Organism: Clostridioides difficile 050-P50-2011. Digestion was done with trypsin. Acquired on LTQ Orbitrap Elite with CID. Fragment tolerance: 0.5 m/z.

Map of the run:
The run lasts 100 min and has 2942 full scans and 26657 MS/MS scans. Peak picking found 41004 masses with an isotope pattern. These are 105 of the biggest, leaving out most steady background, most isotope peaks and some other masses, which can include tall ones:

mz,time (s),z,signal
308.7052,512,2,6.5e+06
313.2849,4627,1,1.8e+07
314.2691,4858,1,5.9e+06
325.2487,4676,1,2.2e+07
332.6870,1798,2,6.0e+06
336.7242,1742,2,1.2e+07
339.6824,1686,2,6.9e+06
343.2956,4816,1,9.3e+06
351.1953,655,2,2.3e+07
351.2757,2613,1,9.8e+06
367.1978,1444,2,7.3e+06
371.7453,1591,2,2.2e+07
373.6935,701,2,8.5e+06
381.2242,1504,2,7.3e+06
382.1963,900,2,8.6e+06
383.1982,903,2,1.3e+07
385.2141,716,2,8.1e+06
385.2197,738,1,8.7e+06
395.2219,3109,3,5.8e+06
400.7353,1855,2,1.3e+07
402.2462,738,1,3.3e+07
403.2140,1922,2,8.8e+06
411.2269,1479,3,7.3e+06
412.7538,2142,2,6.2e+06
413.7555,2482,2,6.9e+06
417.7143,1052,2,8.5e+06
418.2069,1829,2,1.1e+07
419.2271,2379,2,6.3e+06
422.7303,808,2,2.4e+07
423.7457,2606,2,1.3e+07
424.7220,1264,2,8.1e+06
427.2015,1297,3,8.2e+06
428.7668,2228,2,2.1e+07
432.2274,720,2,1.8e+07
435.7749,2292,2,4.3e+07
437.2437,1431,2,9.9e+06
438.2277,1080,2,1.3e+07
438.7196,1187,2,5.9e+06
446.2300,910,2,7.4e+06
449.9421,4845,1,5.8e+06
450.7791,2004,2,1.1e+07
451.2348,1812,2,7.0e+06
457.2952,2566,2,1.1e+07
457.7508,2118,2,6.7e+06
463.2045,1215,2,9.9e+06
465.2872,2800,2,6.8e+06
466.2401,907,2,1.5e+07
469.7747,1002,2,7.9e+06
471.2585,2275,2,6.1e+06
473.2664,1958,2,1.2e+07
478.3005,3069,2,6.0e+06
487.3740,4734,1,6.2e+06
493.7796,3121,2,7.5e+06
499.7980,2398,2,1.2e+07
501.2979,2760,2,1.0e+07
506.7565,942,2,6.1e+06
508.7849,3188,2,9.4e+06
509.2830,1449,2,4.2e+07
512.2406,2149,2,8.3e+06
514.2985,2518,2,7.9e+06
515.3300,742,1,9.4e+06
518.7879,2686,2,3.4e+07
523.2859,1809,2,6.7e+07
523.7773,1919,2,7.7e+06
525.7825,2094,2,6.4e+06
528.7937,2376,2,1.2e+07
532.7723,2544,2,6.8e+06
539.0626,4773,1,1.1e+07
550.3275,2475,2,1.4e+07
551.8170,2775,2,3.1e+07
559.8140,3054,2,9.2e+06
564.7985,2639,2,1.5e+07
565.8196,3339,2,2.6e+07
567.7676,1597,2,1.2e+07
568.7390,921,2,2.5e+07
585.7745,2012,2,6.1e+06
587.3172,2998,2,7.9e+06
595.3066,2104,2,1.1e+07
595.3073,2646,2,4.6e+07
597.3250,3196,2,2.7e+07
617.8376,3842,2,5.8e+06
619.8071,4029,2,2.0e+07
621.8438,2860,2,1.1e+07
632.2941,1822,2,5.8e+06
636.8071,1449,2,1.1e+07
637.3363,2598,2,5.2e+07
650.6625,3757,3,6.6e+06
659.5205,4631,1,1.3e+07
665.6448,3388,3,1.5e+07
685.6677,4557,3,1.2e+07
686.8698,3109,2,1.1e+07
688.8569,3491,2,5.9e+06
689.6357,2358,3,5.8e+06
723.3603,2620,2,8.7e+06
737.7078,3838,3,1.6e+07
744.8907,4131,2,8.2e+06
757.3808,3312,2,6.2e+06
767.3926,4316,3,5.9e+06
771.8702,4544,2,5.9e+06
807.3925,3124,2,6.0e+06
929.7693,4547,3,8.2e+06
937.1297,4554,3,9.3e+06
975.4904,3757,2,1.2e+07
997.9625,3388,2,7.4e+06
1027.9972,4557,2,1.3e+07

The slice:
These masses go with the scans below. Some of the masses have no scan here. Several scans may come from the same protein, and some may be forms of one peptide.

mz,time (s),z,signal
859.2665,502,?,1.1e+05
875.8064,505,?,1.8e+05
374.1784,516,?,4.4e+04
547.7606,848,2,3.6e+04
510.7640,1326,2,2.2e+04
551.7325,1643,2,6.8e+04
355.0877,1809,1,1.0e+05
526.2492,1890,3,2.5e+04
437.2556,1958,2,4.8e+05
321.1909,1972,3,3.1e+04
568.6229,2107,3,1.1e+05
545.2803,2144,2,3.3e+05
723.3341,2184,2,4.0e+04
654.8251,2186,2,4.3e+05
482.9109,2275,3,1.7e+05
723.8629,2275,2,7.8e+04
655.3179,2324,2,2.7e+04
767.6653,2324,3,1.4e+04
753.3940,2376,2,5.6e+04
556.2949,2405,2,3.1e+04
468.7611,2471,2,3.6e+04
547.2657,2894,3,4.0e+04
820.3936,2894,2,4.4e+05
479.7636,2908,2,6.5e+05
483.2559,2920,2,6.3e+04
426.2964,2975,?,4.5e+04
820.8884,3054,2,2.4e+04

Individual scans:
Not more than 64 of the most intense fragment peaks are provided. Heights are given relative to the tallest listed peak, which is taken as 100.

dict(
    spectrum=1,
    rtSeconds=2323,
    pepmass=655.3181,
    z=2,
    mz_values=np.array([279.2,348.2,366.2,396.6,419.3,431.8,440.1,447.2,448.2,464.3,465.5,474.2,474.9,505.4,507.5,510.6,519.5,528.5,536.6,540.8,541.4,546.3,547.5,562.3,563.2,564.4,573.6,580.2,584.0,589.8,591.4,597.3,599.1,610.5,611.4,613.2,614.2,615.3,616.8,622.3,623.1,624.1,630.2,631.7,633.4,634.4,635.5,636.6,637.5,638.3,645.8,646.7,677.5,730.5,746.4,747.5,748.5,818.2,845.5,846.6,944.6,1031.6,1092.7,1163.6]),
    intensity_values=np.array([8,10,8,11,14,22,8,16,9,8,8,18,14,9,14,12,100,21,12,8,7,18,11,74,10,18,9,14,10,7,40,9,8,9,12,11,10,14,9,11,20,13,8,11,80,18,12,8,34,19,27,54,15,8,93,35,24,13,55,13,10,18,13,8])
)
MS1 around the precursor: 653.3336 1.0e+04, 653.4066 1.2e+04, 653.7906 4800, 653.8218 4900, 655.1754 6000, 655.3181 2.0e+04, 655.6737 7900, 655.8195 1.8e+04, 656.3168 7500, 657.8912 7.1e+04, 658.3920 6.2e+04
Potential peptides:
- YDSVVIAGGN(deam)DAK (95%)
Peak identities: 279.2 is b(2) | 348.2 is b(3)-H2O | 366.2 is b(3) | 447.2 is b(4)-H2O | 505.4 is y(5) | 546.3 is b(5)-H2O | 562.3 is y(6) | 563.2 is y(6) M+1 | 564.4 is b(5) | 633.4 is y(7) | 634.4 is y(7) M+1 | 646.7 is p-H2O(2+) | 677.5 is b(6) | 730.5 is b(7)-H2O | 746.4 is y(8) | 747.5 is y(8) M+1 | 845.5 is y(9) | 846.6 is y(9) M+1 | 944.6 is y(10) | 1031.6 is y(11) | 1092.7 is b(11) | 1163.6 is b(12)

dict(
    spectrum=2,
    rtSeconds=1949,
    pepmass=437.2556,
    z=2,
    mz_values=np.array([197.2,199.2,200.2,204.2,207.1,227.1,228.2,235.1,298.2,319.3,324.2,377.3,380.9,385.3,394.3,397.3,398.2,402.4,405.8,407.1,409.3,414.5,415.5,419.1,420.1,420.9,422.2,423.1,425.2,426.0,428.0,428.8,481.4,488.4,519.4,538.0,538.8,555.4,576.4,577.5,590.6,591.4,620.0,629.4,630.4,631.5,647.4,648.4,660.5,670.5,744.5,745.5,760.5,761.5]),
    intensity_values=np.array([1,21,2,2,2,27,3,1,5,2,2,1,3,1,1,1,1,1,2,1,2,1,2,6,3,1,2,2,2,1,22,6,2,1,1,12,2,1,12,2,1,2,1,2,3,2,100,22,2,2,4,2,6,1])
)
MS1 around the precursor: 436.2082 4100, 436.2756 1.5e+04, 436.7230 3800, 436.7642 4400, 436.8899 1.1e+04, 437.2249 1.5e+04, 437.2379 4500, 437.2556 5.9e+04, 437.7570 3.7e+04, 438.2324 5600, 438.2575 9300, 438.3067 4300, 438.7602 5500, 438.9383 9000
Potential peptides:
- ILAGSLN(deam)GK (98%)
Peak identities: 199.2 is a(2) | 227.1 is b(2) | 298.2 is b(3) | 319.3 is y(3) | 380.9 is y(8)(2+) | 428.0 is p-H2O(2+) | 576.4 is y(6) | 577.5 is y(6) M+1 | 630.4 is y(7)-NH3 | 647.4 is y(7) | 648.4 is y(7) M+1 | 670.5 is b(7) | 760.5 is y(8) | 761.5 is y(8) M+1

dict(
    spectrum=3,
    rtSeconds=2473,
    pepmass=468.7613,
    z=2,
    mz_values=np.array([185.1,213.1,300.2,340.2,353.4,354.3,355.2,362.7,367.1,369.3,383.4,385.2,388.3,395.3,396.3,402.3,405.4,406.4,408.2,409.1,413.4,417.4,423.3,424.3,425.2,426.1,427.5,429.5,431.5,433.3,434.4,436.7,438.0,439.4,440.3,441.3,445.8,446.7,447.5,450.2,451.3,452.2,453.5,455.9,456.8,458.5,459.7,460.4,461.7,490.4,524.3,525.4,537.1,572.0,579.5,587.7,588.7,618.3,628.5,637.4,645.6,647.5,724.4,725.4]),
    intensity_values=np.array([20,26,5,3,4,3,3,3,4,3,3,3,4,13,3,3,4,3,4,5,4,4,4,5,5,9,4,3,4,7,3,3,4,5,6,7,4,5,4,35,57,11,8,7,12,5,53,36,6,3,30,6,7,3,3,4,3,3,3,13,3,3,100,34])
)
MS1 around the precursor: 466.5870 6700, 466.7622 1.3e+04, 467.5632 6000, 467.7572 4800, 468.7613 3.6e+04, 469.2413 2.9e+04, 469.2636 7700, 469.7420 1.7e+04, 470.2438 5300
Potential peptides:
- LVSLGYER (30%)
Peak identities: 185.1 is a(2) | 213.1 is b(2) | 300.2 is b(3) | 395.3 is b(4)-H2O | 396.3 is b(4)-H2O M+1 | 413.4 is b(4) | 450.2 is y(3)-NH3 | 459.7 is p-H2O(2+) | 524.3 is y(4) | 525.4 is y(4) M+1 | 637.4 is y(5) | 724.4 is y(6) | 725.4 is y(6) M+1

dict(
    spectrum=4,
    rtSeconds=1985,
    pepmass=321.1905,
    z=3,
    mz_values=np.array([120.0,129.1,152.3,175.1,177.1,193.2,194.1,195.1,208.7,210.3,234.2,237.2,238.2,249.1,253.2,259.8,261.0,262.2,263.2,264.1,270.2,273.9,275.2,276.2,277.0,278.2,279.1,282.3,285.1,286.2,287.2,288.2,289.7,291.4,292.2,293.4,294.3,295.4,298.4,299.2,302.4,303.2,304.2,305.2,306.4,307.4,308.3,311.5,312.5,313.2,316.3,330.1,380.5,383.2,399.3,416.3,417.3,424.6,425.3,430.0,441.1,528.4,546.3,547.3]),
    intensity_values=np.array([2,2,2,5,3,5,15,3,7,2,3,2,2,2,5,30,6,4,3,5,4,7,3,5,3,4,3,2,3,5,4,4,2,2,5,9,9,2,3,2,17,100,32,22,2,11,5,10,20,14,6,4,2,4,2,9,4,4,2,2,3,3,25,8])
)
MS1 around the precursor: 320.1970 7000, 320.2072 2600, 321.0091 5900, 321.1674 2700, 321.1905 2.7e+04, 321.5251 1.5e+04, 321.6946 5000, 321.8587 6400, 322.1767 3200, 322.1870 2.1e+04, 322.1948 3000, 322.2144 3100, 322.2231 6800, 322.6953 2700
Potential peptides:
- REYPKLR (15%)
- RM(ox)ELLKR (15%)
Peak identities (top candidate): 175.1 is y(1) | 286.2 is b(2) | 288.2 is y(2) | 416.3 is y(3) | 546.3 is b(4) | 547.3 is b(4) M+1

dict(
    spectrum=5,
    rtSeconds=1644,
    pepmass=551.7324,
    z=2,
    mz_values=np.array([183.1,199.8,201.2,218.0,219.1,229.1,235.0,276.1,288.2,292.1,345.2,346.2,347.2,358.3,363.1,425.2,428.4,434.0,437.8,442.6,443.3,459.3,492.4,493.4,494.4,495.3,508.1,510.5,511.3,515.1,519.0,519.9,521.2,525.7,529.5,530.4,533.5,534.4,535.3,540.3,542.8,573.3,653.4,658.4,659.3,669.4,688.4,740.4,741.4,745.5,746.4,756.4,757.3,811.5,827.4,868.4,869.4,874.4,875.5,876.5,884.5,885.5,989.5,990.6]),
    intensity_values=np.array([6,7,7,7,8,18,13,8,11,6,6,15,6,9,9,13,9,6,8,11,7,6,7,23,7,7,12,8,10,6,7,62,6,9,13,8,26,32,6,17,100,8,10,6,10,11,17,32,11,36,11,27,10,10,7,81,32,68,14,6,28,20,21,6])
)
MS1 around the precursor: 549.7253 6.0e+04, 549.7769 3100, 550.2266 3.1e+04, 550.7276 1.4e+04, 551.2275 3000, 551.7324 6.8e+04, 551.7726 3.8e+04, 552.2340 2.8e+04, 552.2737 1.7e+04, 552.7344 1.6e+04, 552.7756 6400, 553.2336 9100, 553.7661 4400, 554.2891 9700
Potential peptides:
- SM(ox)GASLDMM(ox)K (70%)
- SM(ox)GASLDM(ox)MK (30%)
Peak identities (top candidate): 218.0 is b(2)-NH3 | 235.0 is b(2) | 276.1 is y(2)-H2O | 292.1 is b(3) | 345.2 is b(4)-H2O | 363.1 is b(4) | 425.2 is y(3) | 540.3 is y(4) | 542.8 is p-H2O(2+) | 653.4 is y(5) | 740.4 is y(6) | 741.4 is y(6) M+1 | 811.5 is y(7) | 868.4 is y(8) | 869.4 is y(8) M+1

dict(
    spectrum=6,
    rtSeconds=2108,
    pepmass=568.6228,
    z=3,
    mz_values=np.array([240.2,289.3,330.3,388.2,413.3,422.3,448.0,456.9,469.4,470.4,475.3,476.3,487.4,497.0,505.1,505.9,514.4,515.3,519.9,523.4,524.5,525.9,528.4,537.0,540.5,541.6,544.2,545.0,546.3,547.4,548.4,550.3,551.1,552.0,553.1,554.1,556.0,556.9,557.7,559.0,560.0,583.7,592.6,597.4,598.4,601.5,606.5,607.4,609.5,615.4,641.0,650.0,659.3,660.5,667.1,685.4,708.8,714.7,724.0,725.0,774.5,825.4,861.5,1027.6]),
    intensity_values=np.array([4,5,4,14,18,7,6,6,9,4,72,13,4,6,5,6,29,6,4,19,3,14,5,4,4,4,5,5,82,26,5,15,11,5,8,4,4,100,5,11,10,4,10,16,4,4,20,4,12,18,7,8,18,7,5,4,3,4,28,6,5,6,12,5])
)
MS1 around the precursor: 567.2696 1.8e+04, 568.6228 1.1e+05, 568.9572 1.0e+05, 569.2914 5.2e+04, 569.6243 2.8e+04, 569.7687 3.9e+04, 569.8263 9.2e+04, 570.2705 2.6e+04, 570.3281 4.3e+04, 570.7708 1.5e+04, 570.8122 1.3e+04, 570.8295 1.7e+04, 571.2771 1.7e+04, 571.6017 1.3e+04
Potential peptides:
- EKNDKLDSDLASVNR (99%)
Peak identities: 240.2 is b(2)-H2O | 289.3 is y(2) | 388.2 is y(3) | 413.3 is b(7)-H2O(2+) | 475.3 is y(4) | 476.3 is y(4) M+1 | 487.4 is b(4) | 514.4 is b(9)-H2O(2+) | 523.4 is b(9)(2+) | 525.9 is y(14)(3+) | 528.4 is y(5)-H2O | 546.3 is y(5) | 547.4 is y(5) M+1 | 606.5 is b(11)-H2O(2+) | 609.5 is y(11)(2+) | 615.4 is b(11)(2+) or b(5) | 667.1 is y(12)(2+) | 724.0 is y(13)(2+) | 774.5 is y(7) | 825.4 is b(7)-H2O | 861.5 is y(8)

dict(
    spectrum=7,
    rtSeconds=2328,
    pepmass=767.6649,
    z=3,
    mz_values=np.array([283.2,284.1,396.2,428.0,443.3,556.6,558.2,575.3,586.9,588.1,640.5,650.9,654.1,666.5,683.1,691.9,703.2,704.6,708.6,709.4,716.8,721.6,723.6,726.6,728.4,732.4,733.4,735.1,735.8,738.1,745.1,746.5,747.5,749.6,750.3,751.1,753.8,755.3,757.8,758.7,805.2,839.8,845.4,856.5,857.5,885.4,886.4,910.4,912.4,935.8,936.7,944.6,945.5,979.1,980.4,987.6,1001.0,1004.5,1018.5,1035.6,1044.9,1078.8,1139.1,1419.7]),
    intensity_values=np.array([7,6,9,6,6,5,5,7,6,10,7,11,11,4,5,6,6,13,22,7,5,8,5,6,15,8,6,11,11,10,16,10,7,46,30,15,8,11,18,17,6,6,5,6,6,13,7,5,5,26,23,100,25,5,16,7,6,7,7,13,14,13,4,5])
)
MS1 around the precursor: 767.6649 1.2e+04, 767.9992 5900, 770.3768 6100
Potential peptides:
- NVSIPNM(ox)NDTSNINMDM(diox)TGGK (20%)
- NVSIPNM(ox)NDTSNINM(diox)DMTGGK (15%)
Peak identities (top candidate): 283.2 is b(3)-H2O | 396.2 is b(4)-H2O | 443.3 is y(8)(2+) | 556.6 is y(10)(2+) | 650.9 is y(12)(2+) | 708.6 is y(13)(2+) or b(13)(2+) | 755.3 is b(7)-NH3 | 885.4 is y(8) | 944.6 is y(17)(2+) | 980.4 is y(9)-H2O | 1001.0 is y(18)(2+) | 1035.6 is y(19)-H2O(2+) | 1044.9 is y(19)(2+)

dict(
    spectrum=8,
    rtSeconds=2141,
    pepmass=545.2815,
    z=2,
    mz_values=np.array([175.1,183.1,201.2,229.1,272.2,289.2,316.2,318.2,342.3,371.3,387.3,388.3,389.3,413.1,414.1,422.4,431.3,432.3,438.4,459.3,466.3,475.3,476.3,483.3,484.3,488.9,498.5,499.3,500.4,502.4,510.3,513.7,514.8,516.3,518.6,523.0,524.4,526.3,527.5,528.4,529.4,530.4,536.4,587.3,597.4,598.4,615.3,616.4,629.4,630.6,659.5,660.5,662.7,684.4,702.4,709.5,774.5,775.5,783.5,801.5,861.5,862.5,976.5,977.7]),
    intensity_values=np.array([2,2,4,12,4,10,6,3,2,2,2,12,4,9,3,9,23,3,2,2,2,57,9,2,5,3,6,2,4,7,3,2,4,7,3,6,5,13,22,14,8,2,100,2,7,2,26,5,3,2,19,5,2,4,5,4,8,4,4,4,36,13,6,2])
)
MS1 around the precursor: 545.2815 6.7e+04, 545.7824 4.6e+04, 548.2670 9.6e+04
Compared with scan 6, this peptide measures about 614.30 Da lighter. Recurring here: that scan's y(2), y(3), y(4), y(7) and y(8).
Potential peptides:
- LDSDLASVNR (99%)
Peak identities: 175.1 is y(1) | 201.2 is a(2) | 229.1 is b(2) | 272.2 is y(2)-NH3 | 289.2 is y(2) | 316.2 is b(3) | 371.3 is y(3)-NH3 | 388.3 is y(3) | 389.3 is y(3) M+1 | 413.1 is b(4)-H2O | 414.1 is b(4)-H2O M+1 | 422.4 is y(8)-H2O(2+) | 431.3 is b(4) | 432.3 is b(4) M+1 | 475.3 is y(4) | 476.3 is y(4) M+1 | 516.3 is a(5) | 526.3 is b(5)-H2O | 536.4 is p-H2O(2+) | 587.3 is a(6) | 597.4 is b(6)-H2O | 598.4 is b(6)-H2O M+1 | 615.3 is b(6) | 616.4 is b(6) M+1 | 659.5 is y(6) | 660.5 is y(6) M+1 | 684.4 is b(7)-H2O | 702.4 is b(7) | 774.5 is y(7) | 775.5 is y(7) M+1 | 801.5 is b(8) | 861.5 is y(8) | 862.5 is y(8) M+1 | 976.5 is y(9) | 977.7 is y(9) M+1

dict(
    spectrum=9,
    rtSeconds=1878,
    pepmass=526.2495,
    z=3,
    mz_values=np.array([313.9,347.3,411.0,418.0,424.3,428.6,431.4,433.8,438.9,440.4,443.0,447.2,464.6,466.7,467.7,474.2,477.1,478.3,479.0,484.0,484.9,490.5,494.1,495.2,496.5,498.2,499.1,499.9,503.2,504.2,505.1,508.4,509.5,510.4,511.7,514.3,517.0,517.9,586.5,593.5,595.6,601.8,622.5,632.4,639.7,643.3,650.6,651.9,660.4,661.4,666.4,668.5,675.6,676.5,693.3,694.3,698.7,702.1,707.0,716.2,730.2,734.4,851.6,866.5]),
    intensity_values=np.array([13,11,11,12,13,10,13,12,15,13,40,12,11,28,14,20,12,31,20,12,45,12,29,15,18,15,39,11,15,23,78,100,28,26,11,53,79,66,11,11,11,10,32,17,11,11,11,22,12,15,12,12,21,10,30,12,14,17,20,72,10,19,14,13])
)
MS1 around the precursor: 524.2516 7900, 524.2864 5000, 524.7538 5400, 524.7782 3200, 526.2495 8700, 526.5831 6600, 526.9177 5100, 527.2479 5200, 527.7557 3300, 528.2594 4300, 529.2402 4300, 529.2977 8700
Potential peptides:
- VEHIEEM(ox)ASM(ox)IQK (95%)
Peak identities: 347.3 is y(6)(2+) | 443.0 is b(7)(2+) | 478.3 is b(8)(2+) | 484.9 is y(8)(2+) | 622.5 is y(5) | 651.9 is b(11)(2+) | 693.3 is y(6) | 694.3 is y(6) M+1 | 716.2 is b(12)(2+)

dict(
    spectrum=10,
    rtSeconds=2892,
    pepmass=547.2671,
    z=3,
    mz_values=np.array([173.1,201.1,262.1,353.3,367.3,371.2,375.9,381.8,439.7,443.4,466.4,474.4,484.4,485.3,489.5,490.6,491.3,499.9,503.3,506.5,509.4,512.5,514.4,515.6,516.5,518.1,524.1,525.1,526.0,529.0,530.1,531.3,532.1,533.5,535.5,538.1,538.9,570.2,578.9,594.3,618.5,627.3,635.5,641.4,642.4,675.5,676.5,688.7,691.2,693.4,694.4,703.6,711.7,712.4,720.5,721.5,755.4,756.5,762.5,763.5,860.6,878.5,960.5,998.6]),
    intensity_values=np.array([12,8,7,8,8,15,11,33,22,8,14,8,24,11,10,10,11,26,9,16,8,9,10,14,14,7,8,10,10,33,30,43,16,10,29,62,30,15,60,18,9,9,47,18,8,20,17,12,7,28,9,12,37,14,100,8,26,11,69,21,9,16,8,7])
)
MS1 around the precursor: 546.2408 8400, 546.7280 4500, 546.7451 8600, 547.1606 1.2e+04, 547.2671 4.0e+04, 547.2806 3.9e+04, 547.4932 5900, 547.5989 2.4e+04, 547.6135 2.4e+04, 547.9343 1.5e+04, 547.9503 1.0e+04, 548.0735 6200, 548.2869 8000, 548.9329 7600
Potential peptides:
- SIGIISANENDDYTK (99%)
Peak identities: 173.1 is a(2) | 201.1 is b(2) | 353.3 is b(4)-H2O | 371.2 is b(4) | 466.4 is b(5)-H2O | 484.4 is b(5) | 485.3 is b(5) M+1 | 499.9 is y(8)(2+) | 535.5 is y(9)(2+) | 578.9 is y(10)(2+) | 635.5 is y(11)(2+) | 641.4 is y(5) | 720.5 is y(13)(2+) | 755.4 is y(6) | 998.6 is y(8)

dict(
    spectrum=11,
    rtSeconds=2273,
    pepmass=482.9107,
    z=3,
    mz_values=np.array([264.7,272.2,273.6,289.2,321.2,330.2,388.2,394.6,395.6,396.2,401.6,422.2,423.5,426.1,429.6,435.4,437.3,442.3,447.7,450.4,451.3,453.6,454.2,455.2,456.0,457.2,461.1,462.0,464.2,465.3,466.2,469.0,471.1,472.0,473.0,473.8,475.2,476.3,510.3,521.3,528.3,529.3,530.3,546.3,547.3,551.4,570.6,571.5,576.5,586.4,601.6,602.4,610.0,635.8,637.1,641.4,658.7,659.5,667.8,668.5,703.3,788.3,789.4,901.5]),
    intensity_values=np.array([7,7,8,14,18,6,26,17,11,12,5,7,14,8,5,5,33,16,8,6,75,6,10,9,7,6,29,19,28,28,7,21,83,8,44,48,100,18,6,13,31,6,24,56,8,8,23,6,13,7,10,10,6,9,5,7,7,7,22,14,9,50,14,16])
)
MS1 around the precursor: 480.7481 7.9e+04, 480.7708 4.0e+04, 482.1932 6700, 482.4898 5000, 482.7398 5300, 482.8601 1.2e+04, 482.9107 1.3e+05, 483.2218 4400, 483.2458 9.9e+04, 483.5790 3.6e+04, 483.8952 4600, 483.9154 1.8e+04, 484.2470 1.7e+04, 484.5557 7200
Relative to scan 6, this peptide measures about 257.14 Da lighter. The peaks in common include that scan's y(2), y(3), y(4) and y(5). Moved by the same mass, divided by the ion's charge: that scan's b(9)(2+) to 394.6 (b(7)(2+) here).
Potential peptides:
- NDKLDSDLASVNR (99%)
Peak identities: 272.2 is y(2)-NH3 | 289.2 is y(2) | 321.2 is y(6)-H2O(2+) | 388.2 is y(3) | 394.6 is b(7)(2+) | 422.2 is y(8)-H2O(2+) | 442.3 is b(8)-H2O(2+) | 451.3 is b(8)(2+) | 454.2 is b(4)-NH3 | 475.2 is y(4) | 476.3 is y(4) M+1 | 521.3 is b(10)-H2O(2+) | 528.3 is y(5)-H2O | 530.3 is b(10)(2+) | 546.3 is y(5) | 547.3 is y(5) M+1 | 641.4 is y(6)-H2O | 659.5 is y(6) | 788.3 is b(7) | 789.4 is b(7) M+1 | 901.5 is b(8)

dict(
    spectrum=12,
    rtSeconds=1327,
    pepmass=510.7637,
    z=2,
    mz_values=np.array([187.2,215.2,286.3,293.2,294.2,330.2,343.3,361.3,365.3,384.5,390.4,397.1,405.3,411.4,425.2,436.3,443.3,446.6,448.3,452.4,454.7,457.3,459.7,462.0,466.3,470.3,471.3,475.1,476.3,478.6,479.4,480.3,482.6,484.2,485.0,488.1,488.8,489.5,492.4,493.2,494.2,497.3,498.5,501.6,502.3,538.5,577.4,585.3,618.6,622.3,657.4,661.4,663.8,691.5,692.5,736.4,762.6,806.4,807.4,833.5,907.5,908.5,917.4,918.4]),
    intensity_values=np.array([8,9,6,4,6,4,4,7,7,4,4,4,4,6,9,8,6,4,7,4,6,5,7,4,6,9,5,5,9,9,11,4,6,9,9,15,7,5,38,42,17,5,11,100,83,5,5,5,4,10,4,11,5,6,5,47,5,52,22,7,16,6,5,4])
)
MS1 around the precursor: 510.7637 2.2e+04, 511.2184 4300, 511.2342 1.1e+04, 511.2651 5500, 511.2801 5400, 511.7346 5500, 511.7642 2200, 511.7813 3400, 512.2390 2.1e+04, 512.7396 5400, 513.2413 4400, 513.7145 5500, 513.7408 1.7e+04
Potential peptides:
- LTDNESTLK (98%)
Peak identities: 187.2 is a(2) | 215.2 is b(2) | 330.2 is b(3) | 343.3 is y(3)-H2O | 361.3 is y(3) | 448.3 is y(4) | 501.6 is p-H2O(2+) | 577.4 is y(5) | 691.5 is y(6) | 806.4 is y(7) | 807.4 is y(7) M+1 | 907.5 is y(8) | 908.5 is y(8) M+1

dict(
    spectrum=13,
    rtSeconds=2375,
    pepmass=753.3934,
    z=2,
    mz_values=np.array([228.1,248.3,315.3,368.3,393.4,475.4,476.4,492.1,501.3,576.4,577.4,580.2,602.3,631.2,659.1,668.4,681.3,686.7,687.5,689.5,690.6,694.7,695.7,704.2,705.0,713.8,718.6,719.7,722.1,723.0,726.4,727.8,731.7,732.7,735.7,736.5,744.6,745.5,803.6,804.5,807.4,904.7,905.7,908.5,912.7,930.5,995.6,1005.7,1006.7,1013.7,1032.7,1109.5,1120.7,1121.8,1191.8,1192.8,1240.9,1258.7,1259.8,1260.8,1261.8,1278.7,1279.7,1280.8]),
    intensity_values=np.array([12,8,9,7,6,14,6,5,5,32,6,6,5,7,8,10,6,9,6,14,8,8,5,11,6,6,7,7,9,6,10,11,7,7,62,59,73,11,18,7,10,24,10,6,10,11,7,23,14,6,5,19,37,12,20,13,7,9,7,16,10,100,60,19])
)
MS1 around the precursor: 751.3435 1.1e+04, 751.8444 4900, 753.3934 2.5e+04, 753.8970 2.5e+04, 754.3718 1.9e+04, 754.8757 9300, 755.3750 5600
Potential peptides:
- VQSADTTNITNITK (99%)
Peak identities: 228.1 is b(2) | 248.3 is y(2) | 315.3 is b(3) | 368.3 is b(4)-H2O | 393.4 is y(7)-H2O(2+) | 475.4 is y(4) | 476.4 is y(4) M+1 | 501.3 is b(5) | 576.4 is y(5) | 577.4 is y(5) M+1 | 602.3 is b(6) | 689.5 is y(6) | 690.6 is y(6) M+1 | 704.2 is y(13)(2+) | 744.6 is p-H2O(2+) | 803.6 is y(7) | 804.5 is y(7) M+1 | 904.7 is y(8) | 905.7 is y(8) M+1 | 930.5 is b(9) | 1005.7 is y(9) | 1006.7 is y(9) M+1 | 1013.7 is b(10)-H2O | 1120.7 is y(10) | 1121.8 is y(10) M+1 | 1191.8 is y(11) | 1192.8 is y(11) M+1 | 1258.7 is b(12) | 1259.8 is b(12) M+1 | 1278.7 is y(12) | 1279.7 is y(12) M+1

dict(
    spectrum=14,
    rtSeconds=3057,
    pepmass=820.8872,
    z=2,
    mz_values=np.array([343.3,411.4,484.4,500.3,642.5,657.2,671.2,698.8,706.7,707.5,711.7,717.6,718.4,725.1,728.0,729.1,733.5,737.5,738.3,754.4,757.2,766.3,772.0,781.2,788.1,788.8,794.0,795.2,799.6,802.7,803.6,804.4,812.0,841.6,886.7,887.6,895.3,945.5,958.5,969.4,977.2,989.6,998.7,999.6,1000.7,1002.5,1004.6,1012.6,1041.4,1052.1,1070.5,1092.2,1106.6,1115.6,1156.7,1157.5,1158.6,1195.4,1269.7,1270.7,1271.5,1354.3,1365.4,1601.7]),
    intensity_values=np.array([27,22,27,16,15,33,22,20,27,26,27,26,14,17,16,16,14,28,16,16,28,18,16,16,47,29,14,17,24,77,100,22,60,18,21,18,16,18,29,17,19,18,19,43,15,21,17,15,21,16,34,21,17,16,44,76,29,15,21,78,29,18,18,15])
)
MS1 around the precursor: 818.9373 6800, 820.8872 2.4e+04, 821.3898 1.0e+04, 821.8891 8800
Potential peptides:
- SIGIISAN(deam)ENDDYTK (90%)
- SIGIISANEN(deam)DDYTK (10%)
Peak identities (top candidate): 343.3 is a(4) | 411.4 is y(3) | 484.4 is b(5) | 500.3 is y(8)(2+) | 642.5 is b(7) | 812.0 is p-H2O(2+) | 886.7 is b(9) | 999.6 is y(8) | 1070.5 is y(9) | 1115.6 is b(11) | 1157.5 is y(10) | 1158.6 is y(10) M+1 | 1270.7 is y(11) | 1271.5 is y(11) M+1

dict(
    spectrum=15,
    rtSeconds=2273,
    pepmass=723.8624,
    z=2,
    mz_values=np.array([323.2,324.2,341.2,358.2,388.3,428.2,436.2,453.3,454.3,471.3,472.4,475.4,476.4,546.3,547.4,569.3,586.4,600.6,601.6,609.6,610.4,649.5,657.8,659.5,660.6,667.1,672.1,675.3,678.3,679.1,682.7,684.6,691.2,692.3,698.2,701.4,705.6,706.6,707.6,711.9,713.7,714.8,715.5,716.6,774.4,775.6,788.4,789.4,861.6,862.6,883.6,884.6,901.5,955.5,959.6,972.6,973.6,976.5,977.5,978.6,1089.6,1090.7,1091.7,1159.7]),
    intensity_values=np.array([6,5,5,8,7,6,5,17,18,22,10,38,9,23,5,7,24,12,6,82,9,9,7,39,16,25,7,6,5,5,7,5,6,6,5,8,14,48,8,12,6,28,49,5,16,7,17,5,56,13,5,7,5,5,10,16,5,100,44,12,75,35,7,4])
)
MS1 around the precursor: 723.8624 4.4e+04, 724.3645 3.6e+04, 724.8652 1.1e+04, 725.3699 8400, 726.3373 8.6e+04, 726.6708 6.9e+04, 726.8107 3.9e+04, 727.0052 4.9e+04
The same neutral mass as scan 11, at another charge and at about the same time. The peaks in common include scan 11's b(7), b(8), y(3), y(4), y(5) and y(6).
Potential peptides:
- NDKLDSDLASVNR (99%)
Peak identities: 341.2 is b(3)-NH3 | 358.2 is b(3) | 388.3 is y(3) | 453.3 is b(4)-H2O | 454.3 is b(4)-NH3 | 471.3 is b(4) | 475.4 is y(4) | 476.4 is y(4) M+1 | 546.3 is y(5) | 547.4 is y(5) M+1 | 569.3 is b(5)-NH3 | 586.4 is b(5) | 600.6 is y(11)-H2O(2+) | 609.6 is y(11)(2+) | 659.5 is y(6) | 660.6 is y(6) M+1 | 667.1 is y(12)(2+) | 714.8 is p-H2O(2+) | 774.4 is y(7) | 775.6 is y(7) M+1 | 788.4 is b(7) | 789.4 is b(7) M+1 | 861.6 is y(8) | 862.6 is y(8) M+1 | 883.6 is b(8)-H2O | 884.6 is b(8)-NH3 | 901.5 is b(8) | 955.5 is b(9)-NH3 | 959.6 is y(9)-NH3 | 972.6 is b(9) | 973.6 is b(9) M+1 | 976.5 is y(9) | 977.5 is y(9) M+1 | 1089.6 is y(10) | 1090.7 is y(10) M+1

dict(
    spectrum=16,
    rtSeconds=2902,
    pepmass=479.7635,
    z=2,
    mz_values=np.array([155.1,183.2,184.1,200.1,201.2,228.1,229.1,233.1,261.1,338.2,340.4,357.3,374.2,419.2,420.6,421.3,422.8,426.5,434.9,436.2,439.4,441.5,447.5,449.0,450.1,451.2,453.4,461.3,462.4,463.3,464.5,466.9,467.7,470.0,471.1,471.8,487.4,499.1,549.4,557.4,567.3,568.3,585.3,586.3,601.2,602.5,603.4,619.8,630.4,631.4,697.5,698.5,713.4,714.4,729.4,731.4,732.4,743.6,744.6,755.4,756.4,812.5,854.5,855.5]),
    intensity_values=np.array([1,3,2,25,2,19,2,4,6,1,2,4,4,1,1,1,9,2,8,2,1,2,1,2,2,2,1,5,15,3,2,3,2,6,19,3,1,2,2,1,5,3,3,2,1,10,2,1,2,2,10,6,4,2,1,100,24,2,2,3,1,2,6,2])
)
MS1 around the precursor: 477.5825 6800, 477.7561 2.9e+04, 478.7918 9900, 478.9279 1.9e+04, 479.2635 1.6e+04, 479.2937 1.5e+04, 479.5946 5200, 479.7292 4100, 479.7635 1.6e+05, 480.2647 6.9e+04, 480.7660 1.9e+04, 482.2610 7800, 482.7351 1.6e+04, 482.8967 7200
Potential peptides:
- NIEDIINK (99%)
Peak identities: 200.1 is a(2) | 228.1 is b(2) | 261.1 is y(2) | 374.2 is y(3) | 422.8 is y(7)(2+) | 471.1 is p-H2O(2+) | 567.3 is b(5)-H2O | 602.5 is y(5) | 603.4 is y(5) M+1 | 713.4 is y(6)-H2O | 731.4 is y(6) | 732.4 is y(6) M+1

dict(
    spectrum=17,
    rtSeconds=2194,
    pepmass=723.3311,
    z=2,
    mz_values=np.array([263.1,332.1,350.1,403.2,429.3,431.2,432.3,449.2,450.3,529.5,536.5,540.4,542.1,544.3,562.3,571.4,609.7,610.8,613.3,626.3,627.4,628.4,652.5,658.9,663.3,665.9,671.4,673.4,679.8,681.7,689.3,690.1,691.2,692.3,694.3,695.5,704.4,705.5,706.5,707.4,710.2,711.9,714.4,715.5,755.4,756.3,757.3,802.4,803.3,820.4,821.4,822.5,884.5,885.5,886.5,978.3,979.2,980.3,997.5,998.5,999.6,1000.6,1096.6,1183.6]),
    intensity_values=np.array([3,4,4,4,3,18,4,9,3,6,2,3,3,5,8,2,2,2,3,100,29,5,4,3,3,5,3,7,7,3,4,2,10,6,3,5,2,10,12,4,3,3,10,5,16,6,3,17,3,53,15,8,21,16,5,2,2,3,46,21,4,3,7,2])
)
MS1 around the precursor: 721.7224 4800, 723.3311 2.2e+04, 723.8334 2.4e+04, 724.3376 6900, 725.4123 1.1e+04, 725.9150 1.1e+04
Potential peptides:
- DM(ox)SVIEEPPQER (99%)
Peak identities: 263.1 is b(2) | 332.1 is b(3)-H2O | 350.1 is b(3) | 431.2 is b(4)-H2O | 432.3 is y(3) | 449.2 is b(4) | 450.3 is b(4) M+1 | 544.3 is b(5)-H2O | 562.3 is b(5) | 626.3 is y(5) | 627.4 is y(5) M+1 | 665.9 is y(11)(2+) | 673.4 is b(6)-H2O | 691.2 is b(6) | 714.4 is p-H2O(2+) | 755.4 is y(6) | 756.3 is y(6) M+1 | 802.4 is b(7)-H2O | 803.3 is b(7)-H2O M+1 | 820.4 is b(7) | 821.4 is b(7) M+1 | 884.5 is y(7) | 997.5 is y(8) | 998.5 is y(8) M+1 | 1096.6 is y(9) | 1183.6 is y(10)

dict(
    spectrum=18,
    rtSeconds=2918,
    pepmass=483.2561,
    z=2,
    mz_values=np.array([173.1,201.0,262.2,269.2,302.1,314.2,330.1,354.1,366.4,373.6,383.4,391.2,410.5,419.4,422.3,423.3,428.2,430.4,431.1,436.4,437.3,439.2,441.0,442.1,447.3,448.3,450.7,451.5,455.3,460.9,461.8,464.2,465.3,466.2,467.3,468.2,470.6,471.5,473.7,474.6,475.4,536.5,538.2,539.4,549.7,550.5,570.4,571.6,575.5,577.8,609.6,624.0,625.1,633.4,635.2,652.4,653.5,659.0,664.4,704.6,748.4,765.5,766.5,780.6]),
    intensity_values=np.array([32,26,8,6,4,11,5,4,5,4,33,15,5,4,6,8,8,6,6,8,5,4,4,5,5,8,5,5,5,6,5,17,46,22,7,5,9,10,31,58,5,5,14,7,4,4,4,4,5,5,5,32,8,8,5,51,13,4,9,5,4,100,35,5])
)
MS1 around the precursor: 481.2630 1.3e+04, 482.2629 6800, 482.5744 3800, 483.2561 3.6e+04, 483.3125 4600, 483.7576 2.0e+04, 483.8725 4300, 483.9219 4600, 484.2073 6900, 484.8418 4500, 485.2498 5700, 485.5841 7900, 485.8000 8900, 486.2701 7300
Potential peptides:
- SIINFESR (99%)
Peak identities: 173.1 is a(2) | 201.0 is b(2) | 262.2 is y(2) | 314.2 is b(3) | 383.4 is y(6)(2+) | 391.2 is y(3) | 428.2 is b(4) | 474.6 is p-H2O(2+) | 538.2 is y(4) | 652.4 is y(5) | 653.5 is y(5) M+1 | 748.4 is y(6)-NH3 | 765.5 is y(6) | 766.5 is y(6) M+1

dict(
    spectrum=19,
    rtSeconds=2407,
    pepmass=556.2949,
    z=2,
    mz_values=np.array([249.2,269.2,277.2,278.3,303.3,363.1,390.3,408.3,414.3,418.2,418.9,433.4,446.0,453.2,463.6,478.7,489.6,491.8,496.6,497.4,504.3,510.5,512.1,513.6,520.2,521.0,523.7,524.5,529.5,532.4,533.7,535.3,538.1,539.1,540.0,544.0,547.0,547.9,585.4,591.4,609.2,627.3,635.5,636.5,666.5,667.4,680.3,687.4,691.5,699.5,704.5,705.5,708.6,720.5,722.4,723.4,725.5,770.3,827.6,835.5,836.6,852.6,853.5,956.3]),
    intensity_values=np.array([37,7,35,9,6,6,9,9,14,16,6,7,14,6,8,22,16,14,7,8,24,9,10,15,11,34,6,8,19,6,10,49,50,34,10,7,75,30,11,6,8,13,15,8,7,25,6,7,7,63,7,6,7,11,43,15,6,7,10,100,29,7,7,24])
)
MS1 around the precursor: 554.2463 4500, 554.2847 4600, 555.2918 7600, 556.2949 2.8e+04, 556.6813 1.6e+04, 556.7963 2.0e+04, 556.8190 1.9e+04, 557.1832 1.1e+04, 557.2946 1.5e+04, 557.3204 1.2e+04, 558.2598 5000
Potential peptides:
- YIISNIM(ox)NK (99%)
Peak identities: 249.2 is a(2) | 277.2 is b(2) | 390.3 is b(3) | 408.3 is y(3) | 418.2 is y(7)(2+) | 504.3 is y(4)-NH3 | 521.0 is y(4) | 547.0 is p-H2O(2+) | 591.4 is b(5) | 635.5 is y(5) | 636.5 is y(5) M+1 | 687.4 is b(6)-NH3 | 722.4 is y(6) | 723.4 is y(6) M+1 | 835.5 is y(7) | 836.6 is y(7) M+1

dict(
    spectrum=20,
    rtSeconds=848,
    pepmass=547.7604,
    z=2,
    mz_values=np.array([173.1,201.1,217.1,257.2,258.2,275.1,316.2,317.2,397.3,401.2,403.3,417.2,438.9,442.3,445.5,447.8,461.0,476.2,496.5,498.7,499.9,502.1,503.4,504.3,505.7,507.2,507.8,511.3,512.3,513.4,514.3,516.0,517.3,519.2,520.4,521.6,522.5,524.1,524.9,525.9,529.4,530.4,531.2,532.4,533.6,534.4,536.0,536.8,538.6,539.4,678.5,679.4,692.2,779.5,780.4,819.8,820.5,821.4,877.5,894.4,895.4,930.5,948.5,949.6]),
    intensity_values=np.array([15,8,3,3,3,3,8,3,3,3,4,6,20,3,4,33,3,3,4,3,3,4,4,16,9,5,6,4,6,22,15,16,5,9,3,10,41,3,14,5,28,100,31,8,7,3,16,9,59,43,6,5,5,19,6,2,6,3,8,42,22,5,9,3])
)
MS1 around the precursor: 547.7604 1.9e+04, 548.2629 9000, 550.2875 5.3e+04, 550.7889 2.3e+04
Potential peptides:
- SLDTM(ox)QQQK (99%)
Peak identities: 173.1 is a(2) | 201.1 is b(2) | 275.1 is y(2) | 316.2 is b(3) | 403.3 is y(3) | 417.2 is b(4) | 438.9 is y(7)-H2O(2+) | 447.8 is y(7)(2+) | 504.3 is y(8)(2+) | 538.6 is p-H2O(2+) | 678.5 is y(5) | 692.2 is b(6) | 779.5 is y(6) | 780.4 is y(6) M+1 | 820.5 is b(7) | 821.4 is b(7) M+1 | 877.5 is y(7)-NH3 | 894.4 is y(7) | 895.4 is y(7) M+1 | 930.5 is b(8)-H2O | 948.5 is b(8) | 949.6 is b(8) M+1

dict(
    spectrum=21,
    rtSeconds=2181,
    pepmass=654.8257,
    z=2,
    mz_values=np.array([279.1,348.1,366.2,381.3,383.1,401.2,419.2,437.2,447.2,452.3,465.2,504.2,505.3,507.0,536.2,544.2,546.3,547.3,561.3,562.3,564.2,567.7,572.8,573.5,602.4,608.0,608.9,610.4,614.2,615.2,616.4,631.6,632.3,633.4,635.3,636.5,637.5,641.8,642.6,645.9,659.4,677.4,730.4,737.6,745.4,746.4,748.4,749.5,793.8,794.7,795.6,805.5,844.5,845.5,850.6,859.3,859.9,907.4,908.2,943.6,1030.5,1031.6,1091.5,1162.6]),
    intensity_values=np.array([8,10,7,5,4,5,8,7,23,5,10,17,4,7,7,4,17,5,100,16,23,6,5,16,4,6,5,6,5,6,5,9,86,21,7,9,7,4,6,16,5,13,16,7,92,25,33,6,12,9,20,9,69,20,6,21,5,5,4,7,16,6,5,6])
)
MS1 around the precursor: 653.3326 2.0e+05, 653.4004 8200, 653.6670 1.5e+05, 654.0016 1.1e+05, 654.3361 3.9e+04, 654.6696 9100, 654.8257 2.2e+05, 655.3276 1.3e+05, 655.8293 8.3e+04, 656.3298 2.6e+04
Relative to scan 1, the neutral mass is about 0.98 Da lighter. Recurring here: scan 1's b(2), b(3), b(5) and b(6).
Potential peptides:
- YDSVVIAGGNDAK (99%)
Peak identities: 279.1 is b(2) | 348.1 is b(3)-H2O | 366.2 is b(3) | 437.2 is a(4) | 447.2 is y(4) or b(4)-H2O | 465.2 is b(4) | 504.2 is y(5) | 505.3 is y(5) M+1 | 536.2 is a(5) | 544.2 is y(6)-NH3 | 546.3 is b(5)-H2O | 561.3 is y(6) | 562.3 is y(6) M+1 | 564.2 is b(5) | 573.5 is y(12)(2+) | 614.2 is y(7)-H2O | 615.2 is y(7)-NH3 | 632.3 is y(7) | 633.4 is y(7) M+1 | 645.9 is p-H2O(2+) | 659.4 is b(6)-H2O | 677.4 is b(6) | 730.4 is b(7)-H2O | 745.4 is y(8) | 746.4 is y(8) M+1 | 748.4 is b(7) | 749.5 is b(7) M+1 | 805.5 is b(8) | 844.5 is y(9) | 845.5 is y(9) M+1 | 943.6 is y(10) | 1030.5 is y(11) | 1031.6 is y(11) M+1 | 1091.5 is b(11) | 1162.6 is b(12)

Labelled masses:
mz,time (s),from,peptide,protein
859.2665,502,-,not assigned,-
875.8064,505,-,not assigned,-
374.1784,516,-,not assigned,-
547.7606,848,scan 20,SLDTM(ox)QQQK,"Putative ATP synthase F0, A subunit (A0A069A7T6)"
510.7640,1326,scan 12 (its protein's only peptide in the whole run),LTDNESTLK,Glycoside hydrolase-type carbohydrate-binding protein (A0AB74R818) (rests on one peptide)
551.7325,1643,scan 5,SM(ox)GASLDMM(ox)K (site uncertain),DUF975 family protein (A0A9P3U011)
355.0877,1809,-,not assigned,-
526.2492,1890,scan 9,VEHIEEM(ox)ASM(ox)IQK,mfd
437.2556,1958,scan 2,ILAGSLN(deam)GK,Protein of uncharacterized function (DUF3186) (A0AB74QZC5)
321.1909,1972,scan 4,REYPKLR (only a guess),-
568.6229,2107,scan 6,EKNDKLDSDLASVNR,Protein of uncharacterized function (DUF3186) (A0AB74QZC5)
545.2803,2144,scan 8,LDSDLASVNR,Protein of uncharacterized function (DUF3186) (A0AB74QZC5)
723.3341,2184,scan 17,DM(ox)SVIEEPPQER,mfd
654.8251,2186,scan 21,YDSVVIAGGNDAK,Protein of uncharacterized function (DUF3186) (A0AB74QZC5)
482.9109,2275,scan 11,NDKLDSDLASVNR,Protein of uncharacterized function (DUF3186) (A0AB74QZC5)
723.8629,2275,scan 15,NDKLDSDLASVNR,Protein of uncharacterized function (DUF3186) (A0AB74QZC5)
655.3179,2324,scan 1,YDSVVIAGGN(deam)DAK,Protein of uncharacterized function (DUF3186) (A0AB74QZC5)
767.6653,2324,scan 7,NVSIPNM(ox)NDTSNINMDM(diox)TGGK (only a guess),"Putative ATP synthase F0, A subunit (A0A069A7T6), if the peptide is right"
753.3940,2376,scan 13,VQSADTTNITNITK,"Putative ATP synthase F0, A subunit (A0A069A7T6)"
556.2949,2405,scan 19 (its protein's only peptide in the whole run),YIISNIM(ox)NK,Membrane protein (A0AAX3GYS4) (rests on one peptide)
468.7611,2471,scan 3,LVSLGYER (only a guess),"mfd, if the peptide is right"
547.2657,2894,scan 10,SIGIISANENDDYTK,Protein of uncharacterized function (DUF3186) (A0AB74QZC5)
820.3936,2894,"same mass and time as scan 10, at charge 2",SIGIISANENDDYTK,Protein of uncharacterized function (DUF3186) (A0AB74QZC5)
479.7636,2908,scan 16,NIEDIINK,Protein of uncharacterized function (DUF3186) (A0AB74QZC5)
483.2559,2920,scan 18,SIINFESR,mfd
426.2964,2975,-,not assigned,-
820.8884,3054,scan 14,SIGIISAN(deam)ENDDYTK (site uncertain),Protein of uncharacterized function (DUF3186) (A0AB74QZC5)

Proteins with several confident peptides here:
- Scans 1, 2, 6, 8, 10, 11, 14, 15, 16 and 21: 7 peptides of Protein of uncharacterized function (DUF3186) (SAMEA1402366_00493, A0AB74QZC5). These scans cover residues 55-69, 85-116 and 192-204 of its 291 residues.
- Scans 9, 17 and 18: 3 peptides of Transcription-repair-coupling factor (mfd, A0AAX3H1H5). These scans cover residues 367-374, 787-798 and 834-846 of its 1128 residues. Scan 3 may belong here too.
- Scans 13 and 20: 2 peptides of Putative ATP synthase F0, A subunit (BN1096_560300, A0A069A7T6). These scans cover residues 514-527 and 748-756 of its 834 residues. Scan 7 may belong here too.